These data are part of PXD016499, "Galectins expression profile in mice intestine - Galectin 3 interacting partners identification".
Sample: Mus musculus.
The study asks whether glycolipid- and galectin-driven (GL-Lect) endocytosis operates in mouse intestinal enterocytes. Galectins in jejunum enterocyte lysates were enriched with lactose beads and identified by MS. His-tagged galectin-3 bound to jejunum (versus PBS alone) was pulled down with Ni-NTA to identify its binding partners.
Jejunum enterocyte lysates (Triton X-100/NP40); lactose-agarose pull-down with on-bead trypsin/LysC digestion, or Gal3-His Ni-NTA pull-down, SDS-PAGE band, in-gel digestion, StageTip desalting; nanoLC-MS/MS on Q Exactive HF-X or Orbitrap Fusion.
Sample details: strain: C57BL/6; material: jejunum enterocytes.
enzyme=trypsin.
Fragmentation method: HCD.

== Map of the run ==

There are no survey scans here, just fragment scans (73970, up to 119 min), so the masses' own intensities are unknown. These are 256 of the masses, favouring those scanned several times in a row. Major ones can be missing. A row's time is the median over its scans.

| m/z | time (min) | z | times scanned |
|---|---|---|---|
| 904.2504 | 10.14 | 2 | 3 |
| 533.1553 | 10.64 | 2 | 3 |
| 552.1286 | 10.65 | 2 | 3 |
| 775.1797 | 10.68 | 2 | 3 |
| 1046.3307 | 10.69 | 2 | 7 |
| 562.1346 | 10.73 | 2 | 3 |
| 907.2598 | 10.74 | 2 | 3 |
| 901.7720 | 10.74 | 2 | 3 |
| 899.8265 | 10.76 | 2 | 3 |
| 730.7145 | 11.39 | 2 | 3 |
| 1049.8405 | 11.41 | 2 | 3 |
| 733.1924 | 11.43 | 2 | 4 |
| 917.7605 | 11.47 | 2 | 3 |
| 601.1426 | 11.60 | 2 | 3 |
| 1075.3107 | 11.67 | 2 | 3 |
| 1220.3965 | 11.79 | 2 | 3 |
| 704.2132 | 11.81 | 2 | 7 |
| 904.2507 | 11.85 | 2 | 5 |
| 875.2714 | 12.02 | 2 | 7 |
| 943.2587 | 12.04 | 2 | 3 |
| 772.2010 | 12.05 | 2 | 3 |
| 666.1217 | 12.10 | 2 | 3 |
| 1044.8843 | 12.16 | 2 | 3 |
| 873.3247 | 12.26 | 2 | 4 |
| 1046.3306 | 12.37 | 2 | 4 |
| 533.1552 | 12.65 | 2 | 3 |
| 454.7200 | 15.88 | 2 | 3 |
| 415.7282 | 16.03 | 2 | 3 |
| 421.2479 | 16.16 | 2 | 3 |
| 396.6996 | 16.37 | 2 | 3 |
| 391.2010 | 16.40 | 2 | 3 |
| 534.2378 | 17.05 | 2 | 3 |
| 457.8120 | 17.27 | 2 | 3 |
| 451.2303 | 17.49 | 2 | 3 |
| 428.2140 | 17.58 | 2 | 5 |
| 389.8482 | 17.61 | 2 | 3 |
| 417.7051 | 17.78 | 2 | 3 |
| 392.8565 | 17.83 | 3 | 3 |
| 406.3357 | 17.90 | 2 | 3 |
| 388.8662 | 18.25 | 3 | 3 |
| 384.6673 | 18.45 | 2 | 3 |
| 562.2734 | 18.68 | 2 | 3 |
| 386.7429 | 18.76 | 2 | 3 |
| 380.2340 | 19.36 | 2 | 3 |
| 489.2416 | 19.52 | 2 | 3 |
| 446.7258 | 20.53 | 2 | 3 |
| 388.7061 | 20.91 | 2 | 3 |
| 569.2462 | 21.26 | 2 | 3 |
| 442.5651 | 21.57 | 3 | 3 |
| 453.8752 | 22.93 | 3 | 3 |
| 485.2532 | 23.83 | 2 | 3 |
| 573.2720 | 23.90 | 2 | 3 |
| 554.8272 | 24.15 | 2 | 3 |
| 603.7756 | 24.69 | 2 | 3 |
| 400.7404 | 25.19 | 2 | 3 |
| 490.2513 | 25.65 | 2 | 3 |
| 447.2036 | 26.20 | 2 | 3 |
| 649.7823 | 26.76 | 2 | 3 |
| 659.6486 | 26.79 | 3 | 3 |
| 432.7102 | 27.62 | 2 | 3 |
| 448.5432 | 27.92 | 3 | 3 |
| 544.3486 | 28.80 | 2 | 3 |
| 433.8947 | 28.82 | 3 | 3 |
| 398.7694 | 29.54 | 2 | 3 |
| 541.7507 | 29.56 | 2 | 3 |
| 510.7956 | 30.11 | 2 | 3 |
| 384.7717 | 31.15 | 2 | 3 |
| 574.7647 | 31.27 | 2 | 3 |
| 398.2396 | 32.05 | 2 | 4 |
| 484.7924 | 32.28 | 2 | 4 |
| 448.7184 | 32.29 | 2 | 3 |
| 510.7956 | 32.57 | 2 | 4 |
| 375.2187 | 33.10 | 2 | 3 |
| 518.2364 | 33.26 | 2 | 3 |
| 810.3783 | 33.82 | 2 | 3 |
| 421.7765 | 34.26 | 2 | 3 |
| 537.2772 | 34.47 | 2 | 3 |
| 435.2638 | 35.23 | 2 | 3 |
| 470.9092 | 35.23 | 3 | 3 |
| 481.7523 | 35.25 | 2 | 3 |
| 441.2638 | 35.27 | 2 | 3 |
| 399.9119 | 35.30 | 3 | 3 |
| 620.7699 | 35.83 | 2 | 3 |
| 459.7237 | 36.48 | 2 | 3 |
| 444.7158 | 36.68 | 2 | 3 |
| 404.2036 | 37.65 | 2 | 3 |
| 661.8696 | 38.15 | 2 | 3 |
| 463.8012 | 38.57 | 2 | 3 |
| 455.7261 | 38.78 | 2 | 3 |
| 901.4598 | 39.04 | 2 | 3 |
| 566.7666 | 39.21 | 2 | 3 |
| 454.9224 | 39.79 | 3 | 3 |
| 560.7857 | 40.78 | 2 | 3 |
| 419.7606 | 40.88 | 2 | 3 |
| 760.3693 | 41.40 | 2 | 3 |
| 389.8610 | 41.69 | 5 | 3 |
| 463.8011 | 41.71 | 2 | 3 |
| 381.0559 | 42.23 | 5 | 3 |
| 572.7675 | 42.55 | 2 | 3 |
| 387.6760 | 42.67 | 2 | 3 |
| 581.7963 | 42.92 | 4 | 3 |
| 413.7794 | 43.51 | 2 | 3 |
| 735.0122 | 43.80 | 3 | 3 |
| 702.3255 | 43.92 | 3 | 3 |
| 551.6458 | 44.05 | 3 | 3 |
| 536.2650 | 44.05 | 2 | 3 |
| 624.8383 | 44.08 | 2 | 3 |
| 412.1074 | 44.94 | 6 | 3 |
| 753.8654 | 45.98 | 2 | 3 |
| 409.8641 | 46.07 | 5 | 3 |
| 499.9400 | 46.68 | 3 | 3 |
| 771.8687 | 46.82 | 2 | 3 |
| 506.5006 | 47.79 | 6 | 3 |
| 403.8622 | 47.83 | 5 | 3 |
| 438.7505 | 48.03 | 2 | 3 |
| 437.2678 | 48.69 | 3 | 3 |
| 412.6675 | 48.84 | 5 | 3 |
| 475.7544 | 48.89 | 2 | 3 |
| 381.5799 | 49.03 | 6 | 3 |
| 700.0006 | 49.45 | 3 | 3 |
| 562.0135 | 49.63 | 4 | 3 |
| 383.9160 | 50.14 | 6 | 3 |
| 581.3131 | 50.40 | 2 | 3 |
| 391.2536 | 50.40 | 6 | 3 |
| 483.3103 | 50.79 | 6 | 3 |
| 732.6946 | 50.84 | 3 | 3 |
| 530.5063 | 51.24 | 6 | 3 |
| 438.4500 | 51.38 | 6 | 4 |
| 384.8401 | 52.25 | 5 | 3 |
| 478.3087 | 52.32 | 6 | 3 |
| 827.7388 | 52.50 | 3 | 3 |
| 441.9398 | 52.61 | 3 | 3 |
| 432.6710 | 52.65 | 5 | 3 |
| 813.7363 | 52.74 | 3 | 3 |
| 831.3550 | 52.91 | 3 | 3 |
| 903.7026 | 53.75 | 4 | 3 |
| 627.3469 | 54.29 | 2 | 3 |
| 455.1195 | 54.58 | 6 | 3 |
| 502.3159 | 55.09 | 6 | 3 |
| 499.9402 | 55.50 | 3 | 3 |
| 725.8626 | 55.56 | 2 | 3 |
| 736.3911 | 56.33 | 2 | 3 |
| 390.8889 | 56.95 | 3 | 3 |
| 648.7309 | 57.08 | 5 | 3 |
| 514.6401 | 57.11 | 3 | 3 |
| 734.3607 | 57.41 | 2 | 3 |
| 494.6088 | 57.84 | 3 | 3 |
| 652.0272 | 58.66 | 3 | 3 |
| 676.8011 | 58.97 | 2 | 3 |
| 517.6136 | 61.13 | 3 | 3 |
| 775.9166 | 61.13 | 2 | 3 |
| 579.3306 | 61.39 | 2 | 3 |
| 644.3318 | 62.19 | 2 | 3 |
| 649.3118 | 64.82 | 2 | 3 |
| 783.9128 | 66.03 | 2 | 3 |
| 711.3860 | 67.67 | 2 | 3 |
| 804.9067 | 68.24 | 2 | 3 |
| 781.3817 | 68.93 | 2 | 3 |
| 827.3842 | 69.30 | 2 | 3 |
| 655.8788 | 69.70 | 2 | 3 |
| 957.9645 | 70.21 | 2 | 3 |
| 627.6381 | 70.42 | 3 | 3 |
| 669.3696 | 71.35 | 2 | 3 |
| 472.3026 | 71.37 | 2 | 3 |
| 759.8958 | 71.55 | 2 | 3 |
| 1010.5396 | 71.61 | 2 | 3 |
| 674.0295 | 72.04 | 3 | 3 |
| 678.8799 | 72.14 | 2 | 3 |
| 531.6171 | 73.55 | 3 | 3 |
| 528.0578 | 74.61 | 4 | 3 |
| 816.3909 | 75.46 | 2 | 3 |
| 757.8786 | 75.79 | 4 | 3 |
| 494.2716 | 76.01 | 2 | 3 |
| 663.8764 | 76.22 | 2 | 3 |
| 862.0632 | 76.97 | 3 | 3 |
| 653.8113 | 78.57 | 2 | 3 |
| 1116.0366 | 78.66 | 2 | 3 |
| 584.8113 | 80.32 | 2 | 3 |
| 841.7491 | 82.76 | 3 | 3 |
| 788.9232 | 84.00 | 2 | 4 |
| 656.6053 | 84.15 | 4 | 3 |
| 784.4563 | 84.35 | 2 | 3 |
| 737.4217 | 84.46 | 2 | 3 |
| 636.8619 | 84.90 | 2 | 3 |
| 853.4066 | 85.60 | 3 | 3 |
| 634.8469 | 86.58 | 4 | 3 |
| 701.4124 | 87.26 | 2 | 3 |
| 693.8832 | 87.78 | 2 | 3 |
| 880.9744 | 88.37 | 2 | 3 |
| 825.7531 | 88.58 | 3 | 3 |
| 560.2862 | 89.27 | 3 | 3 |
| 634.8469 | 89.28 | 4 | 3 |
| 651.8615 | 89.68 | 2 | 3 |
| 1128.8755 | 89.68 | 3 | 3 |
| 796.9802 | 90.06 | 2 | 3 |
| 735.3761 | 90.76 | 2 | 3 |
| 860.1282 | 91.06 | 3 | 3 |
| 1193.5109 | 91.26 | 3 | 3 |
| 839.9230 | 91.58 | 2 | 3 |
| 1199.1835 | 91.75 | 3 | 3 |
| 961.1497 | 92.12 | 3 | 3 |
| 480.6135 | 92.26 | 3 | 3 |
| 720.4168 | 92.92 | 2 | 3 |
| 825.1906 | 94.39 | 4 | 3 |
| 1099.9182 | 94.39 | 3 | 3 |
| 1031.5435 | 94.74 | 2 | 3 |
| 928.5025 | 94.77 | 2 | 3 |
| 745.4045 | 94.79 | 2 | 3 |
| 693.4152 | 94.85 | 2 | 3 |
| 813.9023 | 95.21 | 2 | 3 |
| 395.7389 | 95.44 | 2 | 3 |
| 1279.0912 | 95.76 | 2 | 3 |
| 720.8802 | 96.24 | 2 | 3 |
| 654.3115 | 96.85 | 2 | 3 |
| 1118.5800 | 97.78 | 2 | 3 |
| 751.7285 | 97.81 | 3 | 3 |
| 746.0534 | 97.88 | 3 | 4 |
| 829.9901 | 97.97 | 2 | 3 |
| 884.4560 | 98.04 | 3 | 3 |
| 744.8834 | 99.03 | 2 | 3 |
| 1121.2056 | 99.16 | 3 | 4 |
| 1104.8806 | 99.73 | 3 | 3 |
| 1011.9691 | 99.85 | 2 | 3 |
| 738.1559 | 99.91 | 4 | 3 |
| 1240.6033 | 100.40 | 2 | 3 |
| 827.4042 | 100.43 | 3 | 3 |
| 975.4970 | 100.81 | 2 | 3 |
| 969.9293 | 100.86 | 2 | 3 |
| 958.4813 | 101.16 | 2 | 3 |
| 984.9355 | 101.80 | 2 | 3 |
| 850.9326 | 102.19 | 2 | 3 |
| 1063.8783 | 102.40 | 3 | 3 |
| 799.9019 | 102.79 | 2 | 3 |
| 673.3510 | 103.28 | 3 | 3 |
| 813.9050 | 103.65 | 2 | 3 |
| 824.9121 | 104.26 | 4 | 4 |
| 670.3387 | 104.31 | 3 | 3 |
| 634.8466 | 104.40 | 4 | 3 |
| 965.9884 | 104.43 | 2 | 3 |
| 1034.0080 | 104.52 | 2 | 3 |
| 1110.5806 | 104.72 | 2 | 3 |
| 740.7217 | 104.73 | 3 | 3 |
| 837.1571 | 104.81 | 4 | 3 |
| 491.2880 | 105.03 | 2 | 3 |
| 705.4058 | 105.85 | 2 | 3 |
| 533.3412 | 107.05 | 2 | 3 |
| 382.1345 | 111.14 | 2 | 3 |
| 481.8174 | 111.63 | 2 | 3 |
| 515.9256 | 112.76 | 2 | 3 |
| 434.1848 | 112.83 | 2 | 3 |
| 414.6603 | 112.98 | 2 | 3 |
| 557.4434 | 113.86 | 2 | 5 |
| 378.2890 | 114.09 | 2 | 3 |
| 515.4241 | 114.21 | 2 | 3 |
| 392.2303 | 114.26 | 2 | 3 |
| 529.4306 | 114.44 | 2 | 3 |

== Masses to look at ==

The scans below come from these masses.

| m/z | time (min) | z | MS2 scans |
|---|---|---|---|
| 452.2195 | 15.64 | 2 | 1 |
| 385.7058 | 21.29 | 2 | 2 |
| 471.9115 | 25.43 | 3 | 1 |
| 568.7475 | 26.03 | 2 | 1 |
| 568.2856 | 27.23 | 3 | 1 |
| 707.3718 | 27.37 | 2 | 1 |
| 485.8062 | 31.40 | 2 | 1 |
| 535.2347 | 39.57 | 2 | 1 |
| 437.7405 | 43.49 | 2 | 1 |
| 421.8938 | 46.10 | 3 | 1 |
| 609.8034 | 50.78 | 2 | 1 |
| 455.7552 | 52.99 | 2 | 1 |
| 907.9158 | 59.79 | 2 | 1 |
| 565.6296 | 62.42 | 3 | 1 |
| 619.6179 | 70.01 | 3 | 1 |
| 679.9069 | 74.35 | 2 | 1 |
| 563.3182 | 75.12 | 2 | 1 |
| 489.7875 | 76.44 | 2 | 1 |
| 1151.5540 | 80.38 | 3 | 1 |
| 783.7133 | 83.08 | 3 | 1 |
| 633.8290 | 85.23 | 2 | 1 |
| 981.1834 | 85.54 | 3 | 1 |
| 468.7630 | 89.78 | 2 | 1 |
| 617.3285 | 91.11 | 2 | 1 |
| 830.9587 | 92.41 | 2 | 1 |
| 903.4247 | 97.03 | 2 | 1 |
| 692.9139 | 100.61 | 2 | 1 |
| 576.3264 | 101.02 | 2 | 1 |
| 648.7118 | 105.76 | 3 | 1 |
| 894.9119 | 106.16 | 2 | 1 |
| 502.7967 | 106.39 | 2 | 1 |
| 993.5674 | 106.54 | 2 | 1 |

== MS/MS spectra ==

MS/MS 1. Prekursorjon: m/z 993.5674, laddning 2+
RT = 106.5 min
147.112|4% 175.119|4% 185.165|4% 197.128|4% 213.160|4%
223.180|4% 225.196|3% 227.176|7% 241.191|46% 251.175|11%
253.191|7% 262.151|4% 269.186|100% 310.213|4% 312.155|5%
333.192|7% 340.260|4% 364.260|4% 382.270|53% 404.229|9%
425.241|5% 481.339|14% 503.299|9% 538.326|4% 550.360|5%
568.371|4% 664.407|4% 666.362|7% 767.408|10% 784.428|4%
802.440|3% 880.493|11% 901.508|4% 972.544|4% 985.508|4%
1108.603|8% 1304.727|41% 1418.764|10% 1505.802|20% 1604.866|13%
Proposed peptide: [Acetyl]-LLIVSNPVDILTYVAWK (85%)
Ion assignments: 269.186: b2 | 382.270: b3 | 241.191: a2 | 1304.727: y11 | 1505.802: y13 | 481.339: b4 | 1604.866: y14 | 251.175: b2-18 | 880.493: y7 | 1418.764: y12 | 767.408: y6 | 404.229: y3 | 503.299: y4 | 1108.603: y9 | 227.176: int LI | 333.192: y2 | 666.362: y5 | 550.360: b5-18 | 425.241: int PVDI | 312.155: int PVD | 197.128: int PV | 213.160: int IV | 538.326: int PVDIL | 664.407: b6-18 | 568.371: b5 | 147.112: y1 | 185.165: int IV-28 | 364.260: b3-18

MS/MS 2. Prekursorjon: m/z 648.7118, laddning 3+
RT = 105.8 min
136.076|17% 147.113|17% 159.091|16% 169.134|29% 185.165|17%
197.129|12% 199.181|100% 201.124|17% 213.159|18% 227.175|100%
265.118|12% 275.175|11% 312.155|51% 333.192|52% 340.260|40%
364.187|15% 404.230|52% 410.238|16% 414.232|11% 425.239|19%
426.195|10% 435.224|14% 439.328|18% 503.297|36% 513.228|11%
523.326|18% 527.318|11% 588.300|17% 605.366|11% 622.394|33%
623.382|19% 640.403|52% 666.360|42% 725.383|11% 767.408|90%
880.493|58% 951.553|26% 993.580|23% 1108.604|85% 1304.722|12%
Relative to scan 1, the neutral mass is about 42.01 Da lighter. The peaks in common include scan 1's y2, y3, y4, y5, y6, y7, y9 and y11. Shifted by that mass: scan 1's b2 to 227.175, b3 to 340.260, b4 to 439.328.
Proposed peptide: LLIVSNPVDILTYVAWK (99%)
Ion assignments: 199.181: a2 | 227.175: b2 | 767.408: y6 | 1108.604: y9 | 880.493: y7 | 333.192: y2 | 404.230: y3 | 640.403: b6 | 312.155: int PVD | 666.360: y5 | 340.260: b3 | 503.297: y4 | 622.394: b6-18 | 169.134: int PV-28 | 951.553: b9 | 993.580: y8 | 425.239: int PVDI | 623.382: b6-17 | 213.159: int IV | 439.328: b4 | 185.165: int IV-28 | 136.076: Y immonium | 147.113: y1 | 159.091: W immonium | 364.187: int TYV | 435.224: int TYVA | 1304.722: y11 | 265.118: int TY | 197.129: int PV | 414.232: int IVSN | 426.195: int NPVD

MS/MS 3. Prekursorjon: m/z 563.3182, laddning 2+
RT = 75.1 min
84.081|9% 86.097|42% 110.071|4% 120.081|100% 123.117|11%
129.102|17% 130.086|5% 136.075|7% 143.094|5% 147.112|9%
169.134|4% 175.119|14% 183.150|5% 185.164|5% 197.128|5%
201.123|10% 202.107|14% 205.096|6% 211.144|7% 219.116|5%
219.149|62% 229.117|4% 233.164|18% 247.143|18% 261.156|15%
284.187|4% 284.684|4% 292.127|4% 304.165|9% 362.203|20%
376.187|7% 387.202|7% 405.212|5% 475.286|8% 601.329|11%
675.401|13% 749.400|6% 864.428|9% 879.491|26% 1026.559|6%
Proposed peptide: VFGFSLITNK (99%)
Ion assignments: 120.081: F immonium | 219.149: a2 | 86.097: L/I immonium | 879.491: y8 | 362.203: y3 | 247.143: b2 | 129.102: y1-18 | 261.156: y2 | 675.401: y6 | 201.123: int SL | 147.112: y1 | 304.165: b3 | 84.081: K-17 immonium | 475.286: y4 | 205.096: int FG | 1026.559: y9 | 405.212: int GFSL | 130.086: y1-17 | 292.127: int GFS

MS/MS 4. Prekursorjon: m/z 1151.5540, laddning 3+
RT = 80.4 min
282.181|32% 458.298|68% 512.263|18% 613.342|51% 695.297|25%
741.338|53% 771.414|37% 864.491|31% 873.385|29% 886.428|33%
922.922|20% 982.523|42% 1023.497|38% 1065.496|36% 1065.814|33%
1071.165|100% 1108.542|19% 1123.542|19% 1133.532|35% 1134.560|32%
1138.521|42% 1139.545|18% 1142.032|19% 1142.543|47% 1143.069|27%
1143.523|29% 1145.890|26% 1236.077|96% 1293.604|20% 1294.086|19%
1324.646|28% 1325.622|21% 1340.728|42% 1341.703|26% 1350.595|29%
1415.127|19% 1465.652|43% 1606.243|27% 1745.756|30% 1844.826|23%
Proposed peptide: KIPALTENDPETWIVC[Carbamidomethyl]NFSVDHDSAPLNNR (99%)
Ion assignments: 1071.165: y28^3+ | 1236.077: y21^2+ | 613.342: y5 | 1465.652: y25^2+ | 982.523: b9 | 1138.521: y10 | 1023.497: y9 | 771.414: y7 | 886.428: y8 | 282.181: int IPA | 1745.756: y15 | 1350.595: y23^2+ | 873.385: y15^2+ | 1324.646: y12 | 1606.243: y28^2+ | 1145.890: p-17^3+ | 1844.826: y16 | 922.922: y16^2+ | 1293.604: y22^2+ | 1415.127: y24^2+ | 1108.542: b19^2+

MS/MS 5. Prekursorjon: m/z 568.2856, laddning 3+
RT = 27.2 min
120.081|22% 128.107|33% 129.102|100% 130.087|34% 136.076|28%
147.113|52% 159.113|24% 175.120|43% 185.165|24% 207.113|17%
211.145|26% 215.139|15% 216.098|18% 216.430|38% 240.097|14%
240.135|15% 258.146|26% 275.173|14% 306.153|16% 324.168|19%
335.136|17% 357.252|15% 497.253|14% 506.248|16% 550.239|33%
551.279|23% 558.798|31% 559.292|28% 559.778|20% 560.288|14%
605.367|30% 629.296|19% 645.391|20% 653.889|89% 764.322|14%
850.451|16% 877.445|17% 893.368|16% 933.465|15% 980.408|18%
Proposed peptide: SVHSFAADNEELKQK (90%)
Ion assignments: 129.102: y1-18 | 147.113: y1 | 130.087: y1-17 | 258.146: y2-17 | 159.113: a2 | 120.081: F immonium | 645.391: y5 | 629.296: b6 | 324.168: b3 | 506.248: y13^3+ | 306.153: b3-18 | 275.173: y2

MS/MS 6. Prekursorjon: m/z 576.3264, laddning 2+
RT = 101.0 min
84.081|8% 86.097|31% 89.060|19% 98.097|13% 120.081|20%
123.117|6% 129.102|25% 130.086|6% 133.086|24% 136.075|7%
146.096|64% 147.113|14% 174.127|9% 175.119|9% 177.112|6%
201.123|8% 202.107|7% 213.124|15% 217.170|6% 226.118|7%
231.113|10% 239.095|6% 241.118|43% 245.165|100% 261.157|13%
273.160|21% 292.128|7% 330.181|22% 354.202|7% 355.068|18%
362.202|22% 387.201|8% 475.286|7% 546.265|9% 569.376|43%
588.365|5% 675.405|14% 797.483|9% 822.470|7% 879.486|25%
Against scan 3, this peptide measures about 26.02 Da heavier. Recurring here: that scan's y1, y2, y3, y4, y6 and y8. Moved by the same mass: scan 3's b2 to 273.160, b3 to 330.181.
Proposed peptide: [Delta:H(2)C(2)]-VFGFSLITNK (85%)
Ion assignments: 245.165: a2 | 86.097: L/I immonium | 129.102: y1-18 | 879.486: y8 | 330.181: b3 | 362.202: y3 | 273.160: b2 | 120.081: F immonium | 675.405: y6 | 147.113: y1 | 261.157: y2 | 98.097: a1 | 546.265: b5-18 | 84.081: K-17 immonium | 201.123: int SL | 292.128: int GFS | 822.470: y7 | 475.286: y4 | 130.086: y1-17 | 588.365: y5

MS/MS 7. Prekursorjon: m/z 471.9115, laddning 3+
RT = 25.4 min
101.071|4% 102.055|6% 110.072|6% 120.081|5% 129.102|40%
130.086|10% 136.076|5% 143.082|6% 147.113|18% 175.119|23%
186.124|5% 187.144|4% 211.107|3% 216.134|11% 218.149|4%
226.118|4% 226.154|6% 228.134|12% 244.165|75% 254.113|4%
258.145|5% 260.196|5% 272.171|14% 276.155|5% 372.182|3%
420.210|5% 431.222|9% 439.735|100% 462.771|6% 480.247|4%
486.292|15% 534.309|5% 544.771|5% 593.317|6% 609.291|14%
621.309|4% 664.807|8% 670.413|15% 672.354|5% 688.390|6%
Proposed peptide: NKELEQGEPIEK (90%)
Ion assignments: 129.102: y1-18 | 147.113: y1 | 486.292: y4 | 130.086: y1-17 | 102.055: E immonium | 672.354: y6 | 276.155: y2 | 258.145: y2-18 | 101.071: Q immonium | 226.118: b2-17 | 372.182: b3

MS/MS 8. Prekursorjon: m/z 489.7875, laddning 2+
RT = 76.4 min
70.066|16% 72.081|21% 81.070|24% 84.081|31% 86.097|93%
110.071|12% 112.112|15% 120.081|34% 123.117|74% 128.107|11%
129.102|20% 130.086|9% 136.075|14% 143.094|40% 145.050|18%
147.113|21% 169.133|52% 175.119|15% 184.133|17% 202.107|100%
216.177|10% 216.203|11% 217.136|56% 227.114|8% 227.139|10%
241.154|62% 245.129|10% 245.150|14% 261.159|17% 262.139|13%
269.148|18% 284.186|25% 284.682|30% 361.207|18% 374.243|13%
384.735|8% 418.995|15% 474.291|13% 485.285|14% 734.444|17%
Proposed peptide: IMFLLVDK (99%)
Ion assignments: 86.097: L/I immonium | 217.136: a2 | 120.081: F immonium | 84.081: K-17 immonium | 72.081: V immonium | 147.113: y1 | 129.102: y1-18 | 361.207: y3 | 734.444: y6 | 474.291: y4 | 262.139: y2 | 374.243: int FLL | 245.129: b2 | 130.086: y1-17

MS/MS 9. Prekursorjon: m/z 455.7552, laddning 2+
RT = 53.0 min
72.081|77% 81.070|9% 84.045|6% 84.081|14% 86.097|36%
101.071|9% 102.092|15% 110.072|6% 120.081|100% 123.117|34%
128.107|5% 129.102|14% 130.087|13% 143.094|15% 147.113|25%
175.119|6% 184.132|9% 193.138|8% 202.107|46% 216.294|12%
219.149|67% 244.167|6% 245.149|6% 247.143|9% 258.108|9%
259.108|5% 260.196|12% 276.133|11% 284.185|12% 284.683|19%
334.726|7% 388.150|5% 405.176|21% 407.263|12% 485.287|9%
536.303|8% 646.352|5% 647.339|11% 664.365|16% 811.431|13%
Proposed peptide: VFQEFIK (99%)
Ion assignments: 120.081: F immonium | 72.081: V immonium | 219.149: a2 | 86.097: L/I immonium | 147.113: y1 | 405.176: int FQE | 664.365: y5 | 129.102: y1-18 | 84.081: K-17 immonium | 811.431: y6 | 130.087: y1-17 | 407.263: y3 | 260.196: y2 | 647.339: y5-17 | 276.133: int FQ | 101.071: Q immonium | 258.108: int QE | 247.143: b2 | 536.303: y4 | 84.045: E-18 immonium | 646.352: y5-18

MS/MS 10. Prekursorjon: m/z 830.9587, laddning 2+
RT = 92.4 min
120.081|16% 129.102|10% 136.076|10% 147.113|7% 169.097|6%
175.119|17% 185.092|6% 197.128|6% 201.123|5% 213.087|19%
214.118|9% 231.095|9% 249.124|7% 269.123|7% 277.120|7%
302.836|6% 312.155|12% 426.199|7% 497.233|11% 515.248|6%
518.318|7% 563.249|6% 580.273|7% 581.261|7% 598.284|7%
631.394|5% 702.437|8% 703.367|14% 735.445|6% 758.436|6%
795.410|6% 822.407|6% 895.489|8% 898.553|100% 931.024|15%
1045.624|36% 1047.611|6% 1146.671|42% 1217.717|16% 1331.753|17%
Proposed peptide: ETVNATFPVAIVMLR (99%)
Ion assignments: 898.553: y8 | 1146.671: y10 | 1045.624: y9 | 213.087: b2-18 | 1331.753: y12 | 175.119: y1 | 120.081: F immonium | 1217.717: y11 | 312.155: b3-18 | 497.233: b5-18 | 214.118: int VN | 231.095: b2 | 702.437: y6 | 518.318: y4 | 598.284: b6-18 | 426.199: b4-18 | 249.124: int TF | 515.248: b5 | 197.128: int PV | 631.394: y5 | 201.123: int TV

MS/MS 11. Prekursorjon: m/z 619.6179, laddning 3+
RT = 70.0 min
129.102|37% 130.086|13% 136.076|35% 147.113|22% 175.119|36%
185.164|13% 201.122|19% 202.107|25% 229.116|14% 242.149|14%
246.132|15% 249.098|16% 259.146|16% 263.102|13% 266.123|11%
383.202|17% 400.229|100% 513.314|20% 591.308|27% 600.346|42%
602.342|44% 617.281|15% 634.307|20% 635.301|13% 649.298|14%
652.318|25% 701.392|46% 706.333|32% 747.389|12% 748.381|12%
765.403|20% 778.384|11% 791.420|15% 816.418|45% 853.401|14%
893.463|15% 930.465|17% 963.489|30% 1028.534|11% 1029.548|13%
Proposed peptide: no peptide assigned

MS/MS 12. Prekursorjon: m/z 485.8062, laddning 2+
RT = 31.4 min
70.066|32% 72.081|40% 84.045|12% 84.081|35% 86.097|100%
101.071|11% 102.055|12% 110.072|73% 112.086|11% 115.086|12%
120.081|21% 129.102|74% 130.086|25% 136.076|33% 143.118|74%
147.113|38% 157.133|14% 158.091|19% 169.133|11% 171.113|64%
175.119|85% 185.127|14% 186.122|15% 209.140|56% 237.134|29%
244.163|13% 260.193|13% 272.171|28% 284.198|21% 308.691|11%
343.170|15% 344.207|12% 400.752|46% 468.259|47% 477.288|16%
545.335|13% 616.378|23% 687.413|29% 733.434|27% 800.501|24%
Proposed peptide: AVLAALKER (99%)
Ion assignments: 86.097: L/I immonium | 175.119: y1 | 143.118: a2 | 171.113: b2 | 400.752: y7^2+ | 72.081: V immonium | 84.081: K-17 immonium | 687.413: y6 | 800.501: y7 | 616.378: y5 | 284.198: b3 | 158.091: y1-17 | 477.288: p-17^2+ | 157.133: int LA-28 | 185.127: int LA | 545.335: y4 | 84.045: E-18 immonium | 344.207: y6^2+ | 102.055: E immonium | 112.086: R-17 immonium | 308.691: y5^2+

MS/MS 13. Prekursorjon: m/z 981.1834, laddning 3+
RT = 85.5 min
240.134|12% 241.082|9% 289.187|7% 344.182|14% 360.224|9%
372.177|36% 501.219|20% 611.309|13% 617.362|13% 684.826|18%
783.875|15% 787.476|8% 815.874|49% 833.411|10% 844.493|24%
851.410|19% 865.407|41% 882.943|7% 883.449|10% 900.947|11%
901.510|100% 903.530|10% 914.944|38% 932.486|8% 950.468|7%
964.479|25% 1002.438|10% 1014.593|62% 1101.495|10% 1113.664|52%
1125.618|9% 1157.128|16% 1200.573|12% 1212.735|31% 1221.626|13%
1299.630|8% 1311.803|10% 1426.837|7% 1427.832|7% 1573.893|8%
Proposed peptide: [Acetyl]-TDLEKPSITGHM[Oxidation]FDVVVIGGGISGLAAAK (99%)
Ion assignments: 901.510: y11 | 1014.593: y12 | 1113.664: y13 | 815.874: b14^2+ | 865.407: b15^2+ | 914.944: b16^2+ | 372.177: b3 | 1212.735: y14 | 964.479: b17^2+ | 844.493: y10 | 501.219: b4 | 684.826: b12^2+ | 1157.128: y24^2+ | 344.182: a3 | 611.309: b11^2+ | 617.362: y7 | 1311.803: y15 | 360.224: y4 | 241.082: b2-18 | 787.476: y9 | 1573.893: y17 | 289.187: y3 | 1427.832: y16 iso1 | 1426.837: y16

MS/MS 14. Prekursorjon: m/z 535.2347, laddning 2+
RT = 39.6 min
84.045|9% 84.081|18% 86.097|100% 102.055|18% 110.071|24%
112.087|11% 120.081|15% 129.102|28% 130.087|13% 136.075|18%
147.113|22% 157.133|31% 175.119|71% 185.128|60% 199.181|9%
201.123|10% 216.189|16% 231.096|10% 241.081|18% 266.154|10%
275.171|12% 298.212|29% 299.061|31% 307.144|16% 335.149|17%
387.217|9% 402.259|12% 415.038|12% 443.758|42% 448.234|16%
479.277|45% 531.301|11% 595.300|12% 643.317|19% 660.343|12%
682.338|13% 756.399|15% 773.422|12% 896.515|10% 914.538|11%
Proposed peptide: EEESFIC[Carbamidomethyl]R (99%)
Ion assignments: 86.097: L/I immonium | 175.119: y1 | 241.081: b2-18 | 102.055: a1 | 335.149: y2 | 448.234: y3 | 120.081: F immonium | 682.338: y5 | 595.300: y4 | 112.087: R-17 immonium | 231.096: a2 | 84.045: E-18 immonium
Likely co-fragmented peptide: IALLEEARR/2 at m/z 535.82, with 185.128: b2 | 298.212: b3 | 402.259: y3 | 531.301: y4 | 660.343: y5 | 773.422: y6 | 896.515: b8

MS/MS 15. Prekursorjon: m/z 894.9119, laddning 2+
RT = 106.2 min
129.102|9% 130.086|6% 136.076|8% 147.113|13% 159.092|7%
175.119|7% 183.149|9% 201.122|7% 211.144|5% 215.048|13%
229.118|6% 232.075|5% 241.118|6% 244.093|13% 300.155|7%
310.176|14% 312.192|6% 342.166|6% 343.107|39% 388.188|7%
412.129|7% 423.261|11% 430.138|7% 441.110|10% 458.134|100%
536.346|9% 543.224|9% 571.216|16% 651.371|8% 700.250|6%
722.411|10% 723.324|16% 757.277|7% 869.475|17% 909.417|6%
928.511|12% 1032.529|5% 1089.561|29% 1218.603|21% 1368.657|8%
Proposed peptide: C[Pyro-carbamidomethyl]AQDLEGYFADLLYK (75%)
Ion assignments: 458.134: b4 | 343.107: b3 | 1089.561: y9 | 1218.603: y10 | 869.475: y7 | 571.216: b5 | 310.176: y2 | 147.113: y1 | 244.093: int QD | 215.048: b2 | 423.261: y3 | 722.411: y6 | 441.110: b4-17 | 543.224: a5 | 536.346: y4 | 129.102: y1-18 | 136.076: Y immonium | 651.371: y5 | 300.155: int LEG | 757.277: b7 | 201.122: int DL-28 | 430.138: a4 | 130.086: y1-17 | 229.118: int DL | 1032.529: y8

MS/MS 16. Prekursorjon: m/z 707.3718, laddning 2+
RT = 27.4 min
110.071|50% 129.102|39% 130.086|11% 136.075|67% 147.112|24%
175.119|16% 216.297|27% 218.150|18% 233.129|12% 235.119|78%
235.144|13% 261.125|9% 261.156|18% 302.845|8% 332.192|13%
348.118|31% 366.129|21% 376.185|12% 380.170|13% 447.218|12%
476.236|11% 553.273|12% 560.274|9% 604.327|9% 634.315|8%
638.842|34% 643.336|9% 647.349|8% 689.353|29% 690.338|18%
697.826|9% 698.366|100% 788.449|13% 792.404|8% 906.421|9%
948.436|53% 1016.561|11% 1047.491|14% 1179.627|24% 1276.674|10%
Proposed peptide: HPYEVAIKEEAK (99%)
Ion assignments: 698.366: p-18^2+ | 235.119: b2 | 136.075: Y immonium | 110.071: H immonium | 129.102: y1-18 | 638.842: y11^2+ | 1179.627: y10 | 147.112: y1 | 218.150: y2 | 788.449: y7 | 380.170: b3-18 | 233.129: int PY-28 | 130.086: y1-17 | 476.236: y4 | 1016.561: y9 | 1276.674: y11 | 261.125: int PY | 604.327: y5 | 560.274: int PYEVA | 792.404: b7-18 | 634.315: b11^2+

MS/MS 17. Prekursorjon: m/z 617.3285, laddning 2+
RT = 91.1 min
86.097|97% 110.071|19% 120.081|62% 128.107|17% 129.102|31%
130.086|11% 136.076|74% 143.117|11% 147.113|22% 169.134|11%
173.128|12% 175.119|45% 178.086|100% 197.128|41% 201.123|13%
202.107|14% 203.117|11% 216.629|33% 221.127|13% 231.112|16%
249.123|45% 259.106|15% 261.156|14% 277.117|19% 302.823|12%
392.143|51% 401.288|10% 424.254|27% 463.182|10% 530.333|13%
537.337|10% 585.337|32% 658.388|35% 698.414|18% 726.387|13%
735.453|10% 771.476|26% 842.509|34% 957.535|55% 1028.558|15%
Proposed peptide: [Acetyl]-YADALQEIIR (85%)
Ion assignments: 178.086: a1 | 86.097: L/I immonium | 136.076: Y immonium | 957.535: y8 | 392.143: b3 | 175.119: y1 | 249.123: a2 | 658.388: y5 | 842.509: y7 | 771.476: y6 | 277.117: b2 | 259.106: b2-18 | 530.333: y4 | 463.182: b4 | 401.288: y3

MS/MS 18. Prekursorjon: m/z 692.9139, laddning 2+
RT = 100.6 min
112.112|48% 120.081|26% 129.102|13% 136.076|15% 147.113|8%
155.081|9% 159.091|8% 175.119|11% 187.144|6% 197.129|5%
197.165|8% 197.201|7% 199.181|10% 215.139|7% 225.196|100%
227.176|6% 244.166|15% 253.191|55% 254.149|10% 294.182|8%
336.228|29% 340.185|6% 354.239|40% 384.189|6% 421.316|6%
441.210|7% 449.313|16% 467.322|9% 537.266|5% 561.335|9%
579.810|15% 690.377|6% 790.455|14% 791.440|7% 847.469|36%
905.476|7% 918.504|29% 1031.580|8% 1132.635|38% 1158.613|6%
Proposed peptide: [Delta:H(2)C(2)]-IITLAGPTNAIFK (80%)
Ion assignments: 225.196: a2 | 253.191: b2 | 112.112: a1 | 354.239: b3 | 1132.635: y11 | 847.469: y8 | 918.504: y9 | 336.228: b3-18 | 120.081: F immonium | 449.313: b4-18 | 129.102: y1-18 | 155.081: int GP | 467.322: b4 | 1031.580: y10 | 294.182: y2 | 147.113: y1 | 215.139: int IT | 384.189: int PTNA | 187.144: int IT-28 | 197.129: int IT-18

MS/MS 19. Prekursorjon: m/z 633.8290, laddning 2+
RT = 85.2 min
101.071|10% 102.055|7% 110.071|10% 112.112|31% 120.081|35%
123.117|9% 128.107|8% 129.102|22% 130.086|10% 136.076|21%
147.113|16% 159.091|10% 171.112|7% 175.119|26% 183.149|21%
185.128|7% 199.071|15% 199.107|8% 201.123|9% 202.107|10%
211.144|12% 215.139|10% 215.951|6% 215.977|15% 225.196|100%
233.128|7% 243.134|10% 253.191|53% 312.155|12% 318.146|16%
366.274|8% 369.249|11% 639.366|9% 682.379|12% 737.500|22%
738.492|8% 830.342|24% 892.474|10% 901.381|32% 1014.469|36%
Proposed peptide: [Delta:H(2)C(2)]-LIIAGTSC[Carbamidomethyl]YSR (35%)
Ion assignments: 225.196: a2 | 253.191: b2 | 1014.469: y9 | 901.381: y8 | 112.112: a1 | 175.119: y1 | 830.342: y7 | 136.076: Y immonium | 366.274: b3 | 185.128: int IA

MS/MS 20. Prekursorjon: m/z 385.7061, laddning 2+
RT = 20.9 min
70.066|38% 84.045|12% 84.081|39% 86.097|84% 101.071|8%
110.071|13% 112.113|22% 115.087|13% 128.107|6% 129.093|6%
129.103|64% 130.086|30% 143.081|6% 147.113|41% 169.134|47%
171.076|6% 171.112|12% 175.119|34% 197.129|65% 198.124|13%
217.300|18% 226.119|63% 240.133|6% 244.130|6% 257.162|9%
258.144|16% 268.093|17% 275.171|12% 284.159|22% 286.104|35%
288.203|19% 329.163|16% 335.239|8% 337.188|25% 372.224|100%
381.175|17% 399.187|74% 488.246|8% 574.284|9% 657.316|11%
Proposed peptide: no confident match

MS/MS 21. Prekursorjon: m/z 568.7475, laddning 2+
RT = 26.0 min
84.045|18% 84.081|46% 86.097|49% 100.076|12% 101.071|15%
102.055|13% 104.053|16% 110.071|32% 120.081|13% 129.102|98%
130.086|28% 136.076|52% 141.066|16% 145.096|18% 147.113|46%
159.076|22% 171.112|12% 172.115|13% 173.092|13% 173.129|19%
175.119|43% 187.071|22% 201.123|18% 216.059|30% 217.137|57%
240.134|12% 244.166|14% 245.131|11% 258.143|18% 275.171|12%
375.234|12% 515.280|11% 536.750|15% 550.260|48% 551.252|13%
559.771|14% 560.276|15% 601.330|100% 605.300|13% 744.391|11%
Proposed peptide: GEDSM[Oxidation]PESLR (90%)
Ion assignments: 601.330: y5 | 86.097: L/I immonium | 175.119: y1 | 187.071: b2 | 159.076: a2 | 84.045: E-18 immonium | 104.053: M immonium | 536.750: p-64^2+ | 102.055: E immonium | 375.234: y3

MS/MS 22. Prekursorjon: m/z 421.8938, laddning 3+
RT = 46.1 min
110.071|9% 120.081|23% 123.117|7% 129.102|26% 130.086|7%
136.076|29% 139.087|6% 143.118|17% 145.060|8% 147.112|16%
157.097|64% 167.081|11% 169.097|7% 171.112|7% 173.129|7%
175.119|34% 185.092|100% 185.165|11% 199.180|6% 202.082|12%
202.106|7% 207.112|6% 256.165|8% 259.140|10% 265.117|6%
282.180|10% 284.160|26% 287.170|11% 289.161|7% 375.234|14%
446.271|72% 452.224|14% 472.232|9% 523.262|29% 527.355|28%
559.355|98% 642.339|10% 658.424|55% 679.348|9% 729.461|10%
Proposed peptide: KDDILGVAYNR (99%)
Ion assignments: 175.119: y1 | 136.076: Y immonium | 523.262: y4 | 284.160: b5-18^2+ | 452.224: y3 | 642.339: b6 | 679.348: y6 | 472.232: b4 | 289.161: y2

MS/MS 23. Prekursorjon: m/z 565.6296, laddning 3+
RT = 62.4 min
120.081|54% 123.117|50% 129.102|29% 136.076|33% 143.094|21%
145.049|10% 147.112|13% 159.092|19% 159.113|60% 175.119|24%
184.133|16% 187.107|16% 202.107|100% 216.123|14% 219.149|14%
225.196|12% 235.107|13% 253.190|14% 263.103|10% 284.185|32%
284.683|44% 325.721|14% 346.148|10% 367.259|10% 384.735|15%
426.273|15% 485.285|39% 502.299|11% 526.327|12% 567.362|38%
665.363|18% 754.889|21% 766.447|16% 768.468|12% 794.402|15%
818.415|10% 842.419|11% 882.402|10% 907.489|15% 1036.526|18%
Proposed peptide: SVTGWKEIEYEVVR (99%)
Ion assignments: 159.113: a2 | 136.076: Y immonium | 175.119: y1 | 754.889: y12^2+ | 159.092: W immonium | 665.363: y5 | 1036.526: y8 | 187.107: b2 | 794.402: y6 | 907.489: y7 | 502.299: y4

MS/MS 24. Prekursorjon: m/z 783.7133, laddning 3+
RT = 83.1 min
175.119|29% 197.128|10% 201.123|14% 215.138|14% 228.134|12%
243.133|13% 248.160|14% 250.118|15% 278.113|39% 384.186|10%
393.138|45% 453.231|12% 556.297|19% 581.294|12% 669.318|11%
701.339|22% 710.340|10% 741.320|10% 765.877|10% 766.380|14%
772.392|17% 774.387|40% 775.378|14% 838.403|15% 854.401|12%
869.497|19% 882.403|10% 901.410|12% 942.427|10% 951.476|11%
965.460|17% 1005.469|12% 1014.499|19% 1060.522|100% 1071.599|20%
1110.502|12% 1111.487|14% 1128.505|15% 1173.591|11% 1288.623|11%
Proposed peptide: KSLEQWVTEEAGHLC[Carbamidomethyl]DAFTK (90%)
Ion assignments: 772.392: b6 | 248.160: y2 | 854.401: y7 | 581.294: y5 | 942.427: b16^2+ | 741.320: y6 | 882.403: y15^2+

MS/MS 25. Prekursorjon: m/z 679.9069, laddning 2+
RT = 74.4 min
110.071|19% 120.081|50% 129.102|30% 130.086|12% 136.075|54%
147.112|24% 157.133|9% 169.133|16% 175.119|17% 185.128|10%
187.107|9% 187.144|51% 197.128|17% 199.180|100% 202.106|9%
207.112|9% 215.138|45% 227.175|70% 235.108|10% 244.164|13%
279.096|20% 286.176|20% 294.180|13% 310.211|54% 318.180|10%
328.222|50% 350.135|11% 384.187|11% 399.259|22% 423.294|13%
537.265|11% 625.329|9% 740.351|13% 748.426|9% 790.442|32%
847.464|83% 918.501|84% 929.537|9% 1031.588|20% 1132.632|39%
Proposed peptide: IITLAGPTNAIFK (99%)
Ion assignments: 199.180: a2 | 918.501: y9 | 847.464: y8 | 227.175: b2 | 310.211: b3-18 | 187.144: int IT-28 | 328.222: b3 | 120.081: F immonium | 215.138: int IT | 1132.632: y11 | 790.442: y7 | 129.102: y1-18 | 147.112: y1 | 399.259: int ITLA | 1031.588: y10 | 286.176: int TLA | 197.128: int IT-18 | 294.180: y2 | 423.294: b4-18 | 130.086: y1-17 | 384.187: int PTNA | 185.128: int LA | 157.133: int LA-28

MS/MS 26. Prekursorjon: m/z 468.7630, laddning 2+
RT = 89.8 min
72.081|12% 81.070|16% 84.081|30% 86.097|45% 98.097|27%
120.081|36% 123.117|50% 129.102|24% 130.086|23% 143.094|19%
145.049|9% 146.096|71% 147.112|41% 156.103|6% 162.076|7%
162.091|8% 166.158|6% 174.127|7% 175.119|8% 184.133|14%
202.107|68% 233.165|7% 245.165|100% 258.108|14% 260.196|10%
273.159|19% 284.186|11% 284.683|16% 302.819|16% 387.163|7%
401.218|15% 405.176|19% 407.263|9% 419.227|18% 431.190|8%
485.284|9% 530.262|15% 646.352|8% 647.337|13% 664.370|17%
Compared with scan 9, this peptide measures about 26.02 Da heavier. Shared peaks include that scan's y1, y2, y3 and y5. Moved by the same mass: scan 9's b2 to 273.159.
Proposed peptide: [Delta:H(2)C(2)]-VFQEFIK (85%)
Ion assignments: 245.165: a2 | 86.097: L/I immonium | 147.112: y1 | 120.081: F immonium | 84.081: K-17 immonium | 98.097: a1 | 129.102: y1-18 | 130.086: y1-17 | 273.159: b2 | 405.176: int FQE | 664.370: y5 | 401.218: b3 | 530.262: b4 | 258.108: int QE | 647.337: y5-17 | 72.081: V immonium | 260.196: y2 | 407.263: y3 | 646.352: y5-18 | 387.163: int FQE-18

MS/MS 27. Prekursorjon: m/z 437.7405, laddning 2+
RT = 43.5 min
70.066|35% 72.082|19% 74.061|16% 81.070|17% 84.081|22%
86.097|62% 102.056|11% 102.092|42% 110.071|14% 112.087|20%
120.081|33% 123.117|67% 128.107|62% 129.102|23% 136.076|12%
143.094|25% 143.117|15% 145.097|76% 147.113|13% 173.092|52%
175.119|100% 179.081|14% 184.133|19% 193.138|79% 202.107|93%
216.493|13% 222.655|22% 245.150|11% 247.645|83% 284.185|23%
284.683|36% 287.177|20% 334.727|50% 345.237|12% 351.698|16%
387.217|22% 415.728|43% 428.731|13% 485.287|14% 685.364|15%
Proposed peptide: ATEELRR (85%)
Ion assignments: 175.119: y1 | 145.097: a2 | 86.097: L/I immonium | 173.092: b2 | 287.177: y4^2+ | 112.087: R-17 immonium | 74.061: T immonium | 351.698: y5^2+ | 685.364: y5-17 | 428.731: p-18^2+ | 102.056: E immonium

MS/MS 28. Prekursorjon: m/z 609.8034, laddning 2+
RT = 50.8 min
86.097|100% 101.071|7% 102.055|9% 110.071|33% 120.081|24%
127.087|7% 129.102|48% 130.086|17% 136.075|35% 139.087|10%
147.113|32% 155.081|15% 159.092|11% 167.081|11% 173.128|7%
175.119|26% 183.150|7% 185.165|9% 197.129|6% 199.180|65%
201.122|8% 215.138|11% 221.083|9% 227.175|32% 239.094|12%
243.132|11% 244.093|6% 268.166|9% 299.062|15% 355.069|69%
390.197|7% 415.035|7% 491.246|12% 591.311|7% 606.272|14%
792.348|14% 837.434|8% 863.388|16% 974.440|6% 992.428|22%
Proposed peptide: ILEAWDTNEK (99%)
Ion assignments: 86.097: L/I immonium | 199.180: a2 | 129.102: y1-18 | 147.113: y1 | 227.175: b2 | 992.428: y8 | 130.086: y1-17 | 863.388: y7 | 792.348: y6 | 606.272: y5 | 491.246: y4 | 159.092: W immonium | 243.132: int LE | 215.138: int LE-28 | 102.055: E immonium | 390.197: y3 | 244.093: int NE

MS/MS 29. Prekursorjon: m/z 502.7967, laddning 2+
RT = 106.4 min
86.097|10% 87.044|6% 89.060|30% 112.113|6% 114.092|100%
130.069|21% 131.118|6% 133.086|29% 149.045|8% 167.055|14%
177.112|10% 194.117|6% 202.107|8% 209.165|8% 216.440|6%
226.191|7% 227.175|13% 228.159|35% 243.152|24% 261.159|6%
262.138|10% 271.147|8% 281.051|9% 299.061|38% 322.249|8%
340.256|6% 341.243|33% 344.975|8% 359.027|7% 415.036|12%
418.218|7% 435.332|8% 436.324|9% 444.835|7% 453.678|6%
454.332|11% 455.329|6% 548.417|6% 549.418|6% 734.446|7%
Proposed peptide: no reliable match

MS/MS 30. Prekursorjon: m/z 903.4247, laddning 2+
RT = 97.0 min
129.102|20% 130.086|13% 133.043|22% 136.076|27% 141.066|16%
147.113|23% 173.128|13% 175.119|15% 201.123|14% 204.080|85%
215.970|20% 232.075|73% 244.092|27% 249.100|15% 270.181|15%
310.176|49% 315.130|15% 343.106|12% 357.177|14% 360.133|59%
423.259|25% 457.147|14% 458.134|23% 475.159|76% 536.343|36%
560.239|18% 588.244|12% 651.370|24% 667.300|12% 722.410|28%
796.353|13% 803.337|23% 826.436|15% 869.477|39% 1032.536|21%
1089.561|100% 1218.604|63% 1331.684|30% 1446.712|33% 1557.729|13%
Proposed peptide: C[Carbamidomethyl]AQDLEGYFADLLYK (99%)
Ion assignments: 1089.561: y9 | 204.080: a2 | 475.159: b4 | 232.075: b2 | 1218.604: y10 | 360.133: b3 | 310.176: y2 | 869.477: y7 | 536.343: y4 | 1446.712: y12 | 1331.684: y11 | 722.410: y6 | 136.076: Y immonium | 244.092: int QD | 423.259: y3 | 651.370: y5 | 458.134: b4-17 | 147.113: y1 | 133.043: a1 | 1032.536: y8 | 129.102: y1-18 | 315.130: int AQD | 457.147: b4-18 | 357.177: int QDL | 130.086: y1-17 | 343.106: b3-17 | 588.244: b5

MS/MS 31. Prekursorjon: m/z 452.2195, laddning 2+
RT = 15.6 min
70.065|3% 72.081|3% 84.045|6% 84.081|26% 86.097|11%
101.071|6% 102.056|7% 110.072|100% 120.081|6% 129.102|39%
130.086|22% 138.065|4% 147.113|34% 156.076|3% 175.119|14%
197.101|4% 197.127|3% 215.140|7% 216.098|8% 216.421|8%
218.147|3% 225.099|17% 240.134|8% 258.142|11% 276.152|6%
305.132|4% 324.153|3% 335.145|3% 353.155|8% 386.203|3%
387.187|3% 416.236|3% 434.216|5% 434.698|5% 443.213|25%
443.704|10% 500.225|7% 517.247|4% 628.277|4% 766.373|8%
Proposed peptide: HSQFQEK (99%)
Ion assignments: 110.072: H immonium | 129.102: y1-18 | 147.113: y1 | 84.081: K-17 immonium | 443.213: p-18^2+ | 130.086: y1-17 | 225.099: b2 | 258.142: y2-18 | 443.704: p-17^2+ | 766.373: y6 | 216.098: int SQ | 353.155: b3 | 500.225: b4 | 102.056: E immonium | 84.045: E-18 immonium | 101.071: Q immonium | 120.081: F immonium | 276.152: y2 | 628.277: b5 | 197.101: a2 | 335.145: b3-18 | 387.187: y3-17 | 386.203: y3-18

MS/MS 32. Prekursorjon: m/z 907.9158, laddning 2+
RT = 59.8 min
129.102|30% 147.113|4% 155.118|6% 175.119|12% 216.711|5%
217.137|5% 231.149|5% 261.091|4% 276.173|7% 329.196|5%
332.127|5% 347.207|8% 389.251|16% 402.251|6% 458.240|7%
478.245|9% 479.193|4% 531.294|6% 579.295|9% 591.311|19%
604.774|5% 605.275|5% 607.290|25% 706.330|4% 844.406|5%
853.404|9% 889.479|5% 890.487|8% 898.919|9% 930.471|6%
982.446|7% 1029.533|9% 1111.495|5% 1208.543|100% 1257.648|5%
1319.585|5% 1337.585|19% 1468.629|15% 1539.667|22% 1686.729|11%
Proposed peptide: KFAMEPEEFDSDTLR (99%)
Ion assignments: 1208.543: y10 | 607.290: b5 | 1539.667: y13 | 1337.585: y11 | 591.311: y5 | 389.251: y3 | 1468.629: y12 | 175.119: y1 | 1686.729: y14 | 579.295: a5 | 853.404: y7 | 478.245: b4 | 898.919: p-18^2+ | 347.207: b3 | 982.446: y8 | 276.173: b2 | 329.196: b3-18 | 605.275: y10^2+ iso1 | 332.127: int AME | 604.774: y10^2+ | 1319.585: y11-18 | 1111.495: y9 | 706.330: y6 | 261.091: int ME | 479.193: int FAME

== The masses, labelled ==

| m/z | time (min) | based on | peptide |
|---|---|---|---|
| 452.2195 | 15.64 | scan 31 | HSQFQEK |
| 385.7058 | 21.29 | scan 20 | unassigned |
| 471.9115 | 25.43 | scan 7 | NKELEQGEPIEK |
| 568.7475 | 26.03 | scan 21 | GEDSM[Oxidation]PESLR |
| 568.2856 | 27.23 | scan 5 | SVHSFAADNEELKQK |
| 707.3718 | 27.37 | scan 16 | HPYEVAIKEEAK |
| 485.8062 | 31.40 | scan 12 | AVLAALKER |
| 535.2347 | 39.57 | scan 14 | EEESFIC[Carbamidomethyl]R |
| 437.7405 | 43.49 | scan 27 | ATEELRR |
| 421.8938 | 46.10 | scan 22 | KDDILGVAYNR |
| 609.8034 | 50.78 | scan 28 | ILEAWDTNEK |
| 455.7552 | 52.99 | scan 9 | VFQEFIK |
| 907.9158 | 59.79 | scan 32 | KFAMEPEEFDSDTLR |
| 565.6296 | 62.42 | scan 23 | SVTGWKEIEYEVVR |
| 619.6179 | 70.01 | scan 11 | unassigned |
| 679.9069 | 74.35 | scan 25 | IITLAGPTNAIFK |
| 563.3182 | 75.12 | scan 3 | VFGFSLITNK |
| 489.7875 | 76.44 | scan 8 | IMFLLVDK |
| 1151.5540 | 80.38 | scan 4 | KIPALTENDPETWIVC[Carbamidomethyl]NFSVDHDSAPLNNR |
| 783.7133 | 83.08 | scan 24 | KSLEQWVTEEAGHLC[Carbamidomethyl]DAFTK |
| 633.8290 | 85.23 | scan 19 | [Delta:H(2)C(2)]-LIIAGTSC[Carbamidomethyl]YSR (only a guess) |
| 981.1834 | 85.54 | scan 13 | [Acetyl]-TDLEKPSITGHM[Oxidation]FDVVVIGGGISGLAAAK |
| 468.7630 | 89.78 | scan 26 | [Delta:H(2)C(2)]-VFQEFIK |
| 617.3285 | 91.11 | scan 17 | [Acetyl]-YADALQEIIR |
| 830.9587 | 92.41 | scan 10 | ETVNATFPVAIVMLR |
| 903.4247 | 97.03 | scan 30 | C[Carbamidomethyl]AQDLEGYFADLLYK |
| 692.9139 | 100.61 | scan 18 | [Delta:H(2)C(2)]-IITLAGPTNAIFK (uncertain) |
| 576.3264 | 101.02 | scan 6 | [Delta:H(2)C(2)]-VFGFSLITNK |
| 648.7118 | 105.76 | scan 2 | LLIVSNPVDILTYVAWK |
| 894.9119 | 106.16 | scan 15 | C[Pyro-carbamidomethyl]AQDLEGYFADLLYK (uncertain) |
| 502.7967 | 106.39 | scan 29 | unassigned |
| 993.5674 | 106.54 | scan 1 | [Acetyl]-LLIVSNPVDILTYVAWK |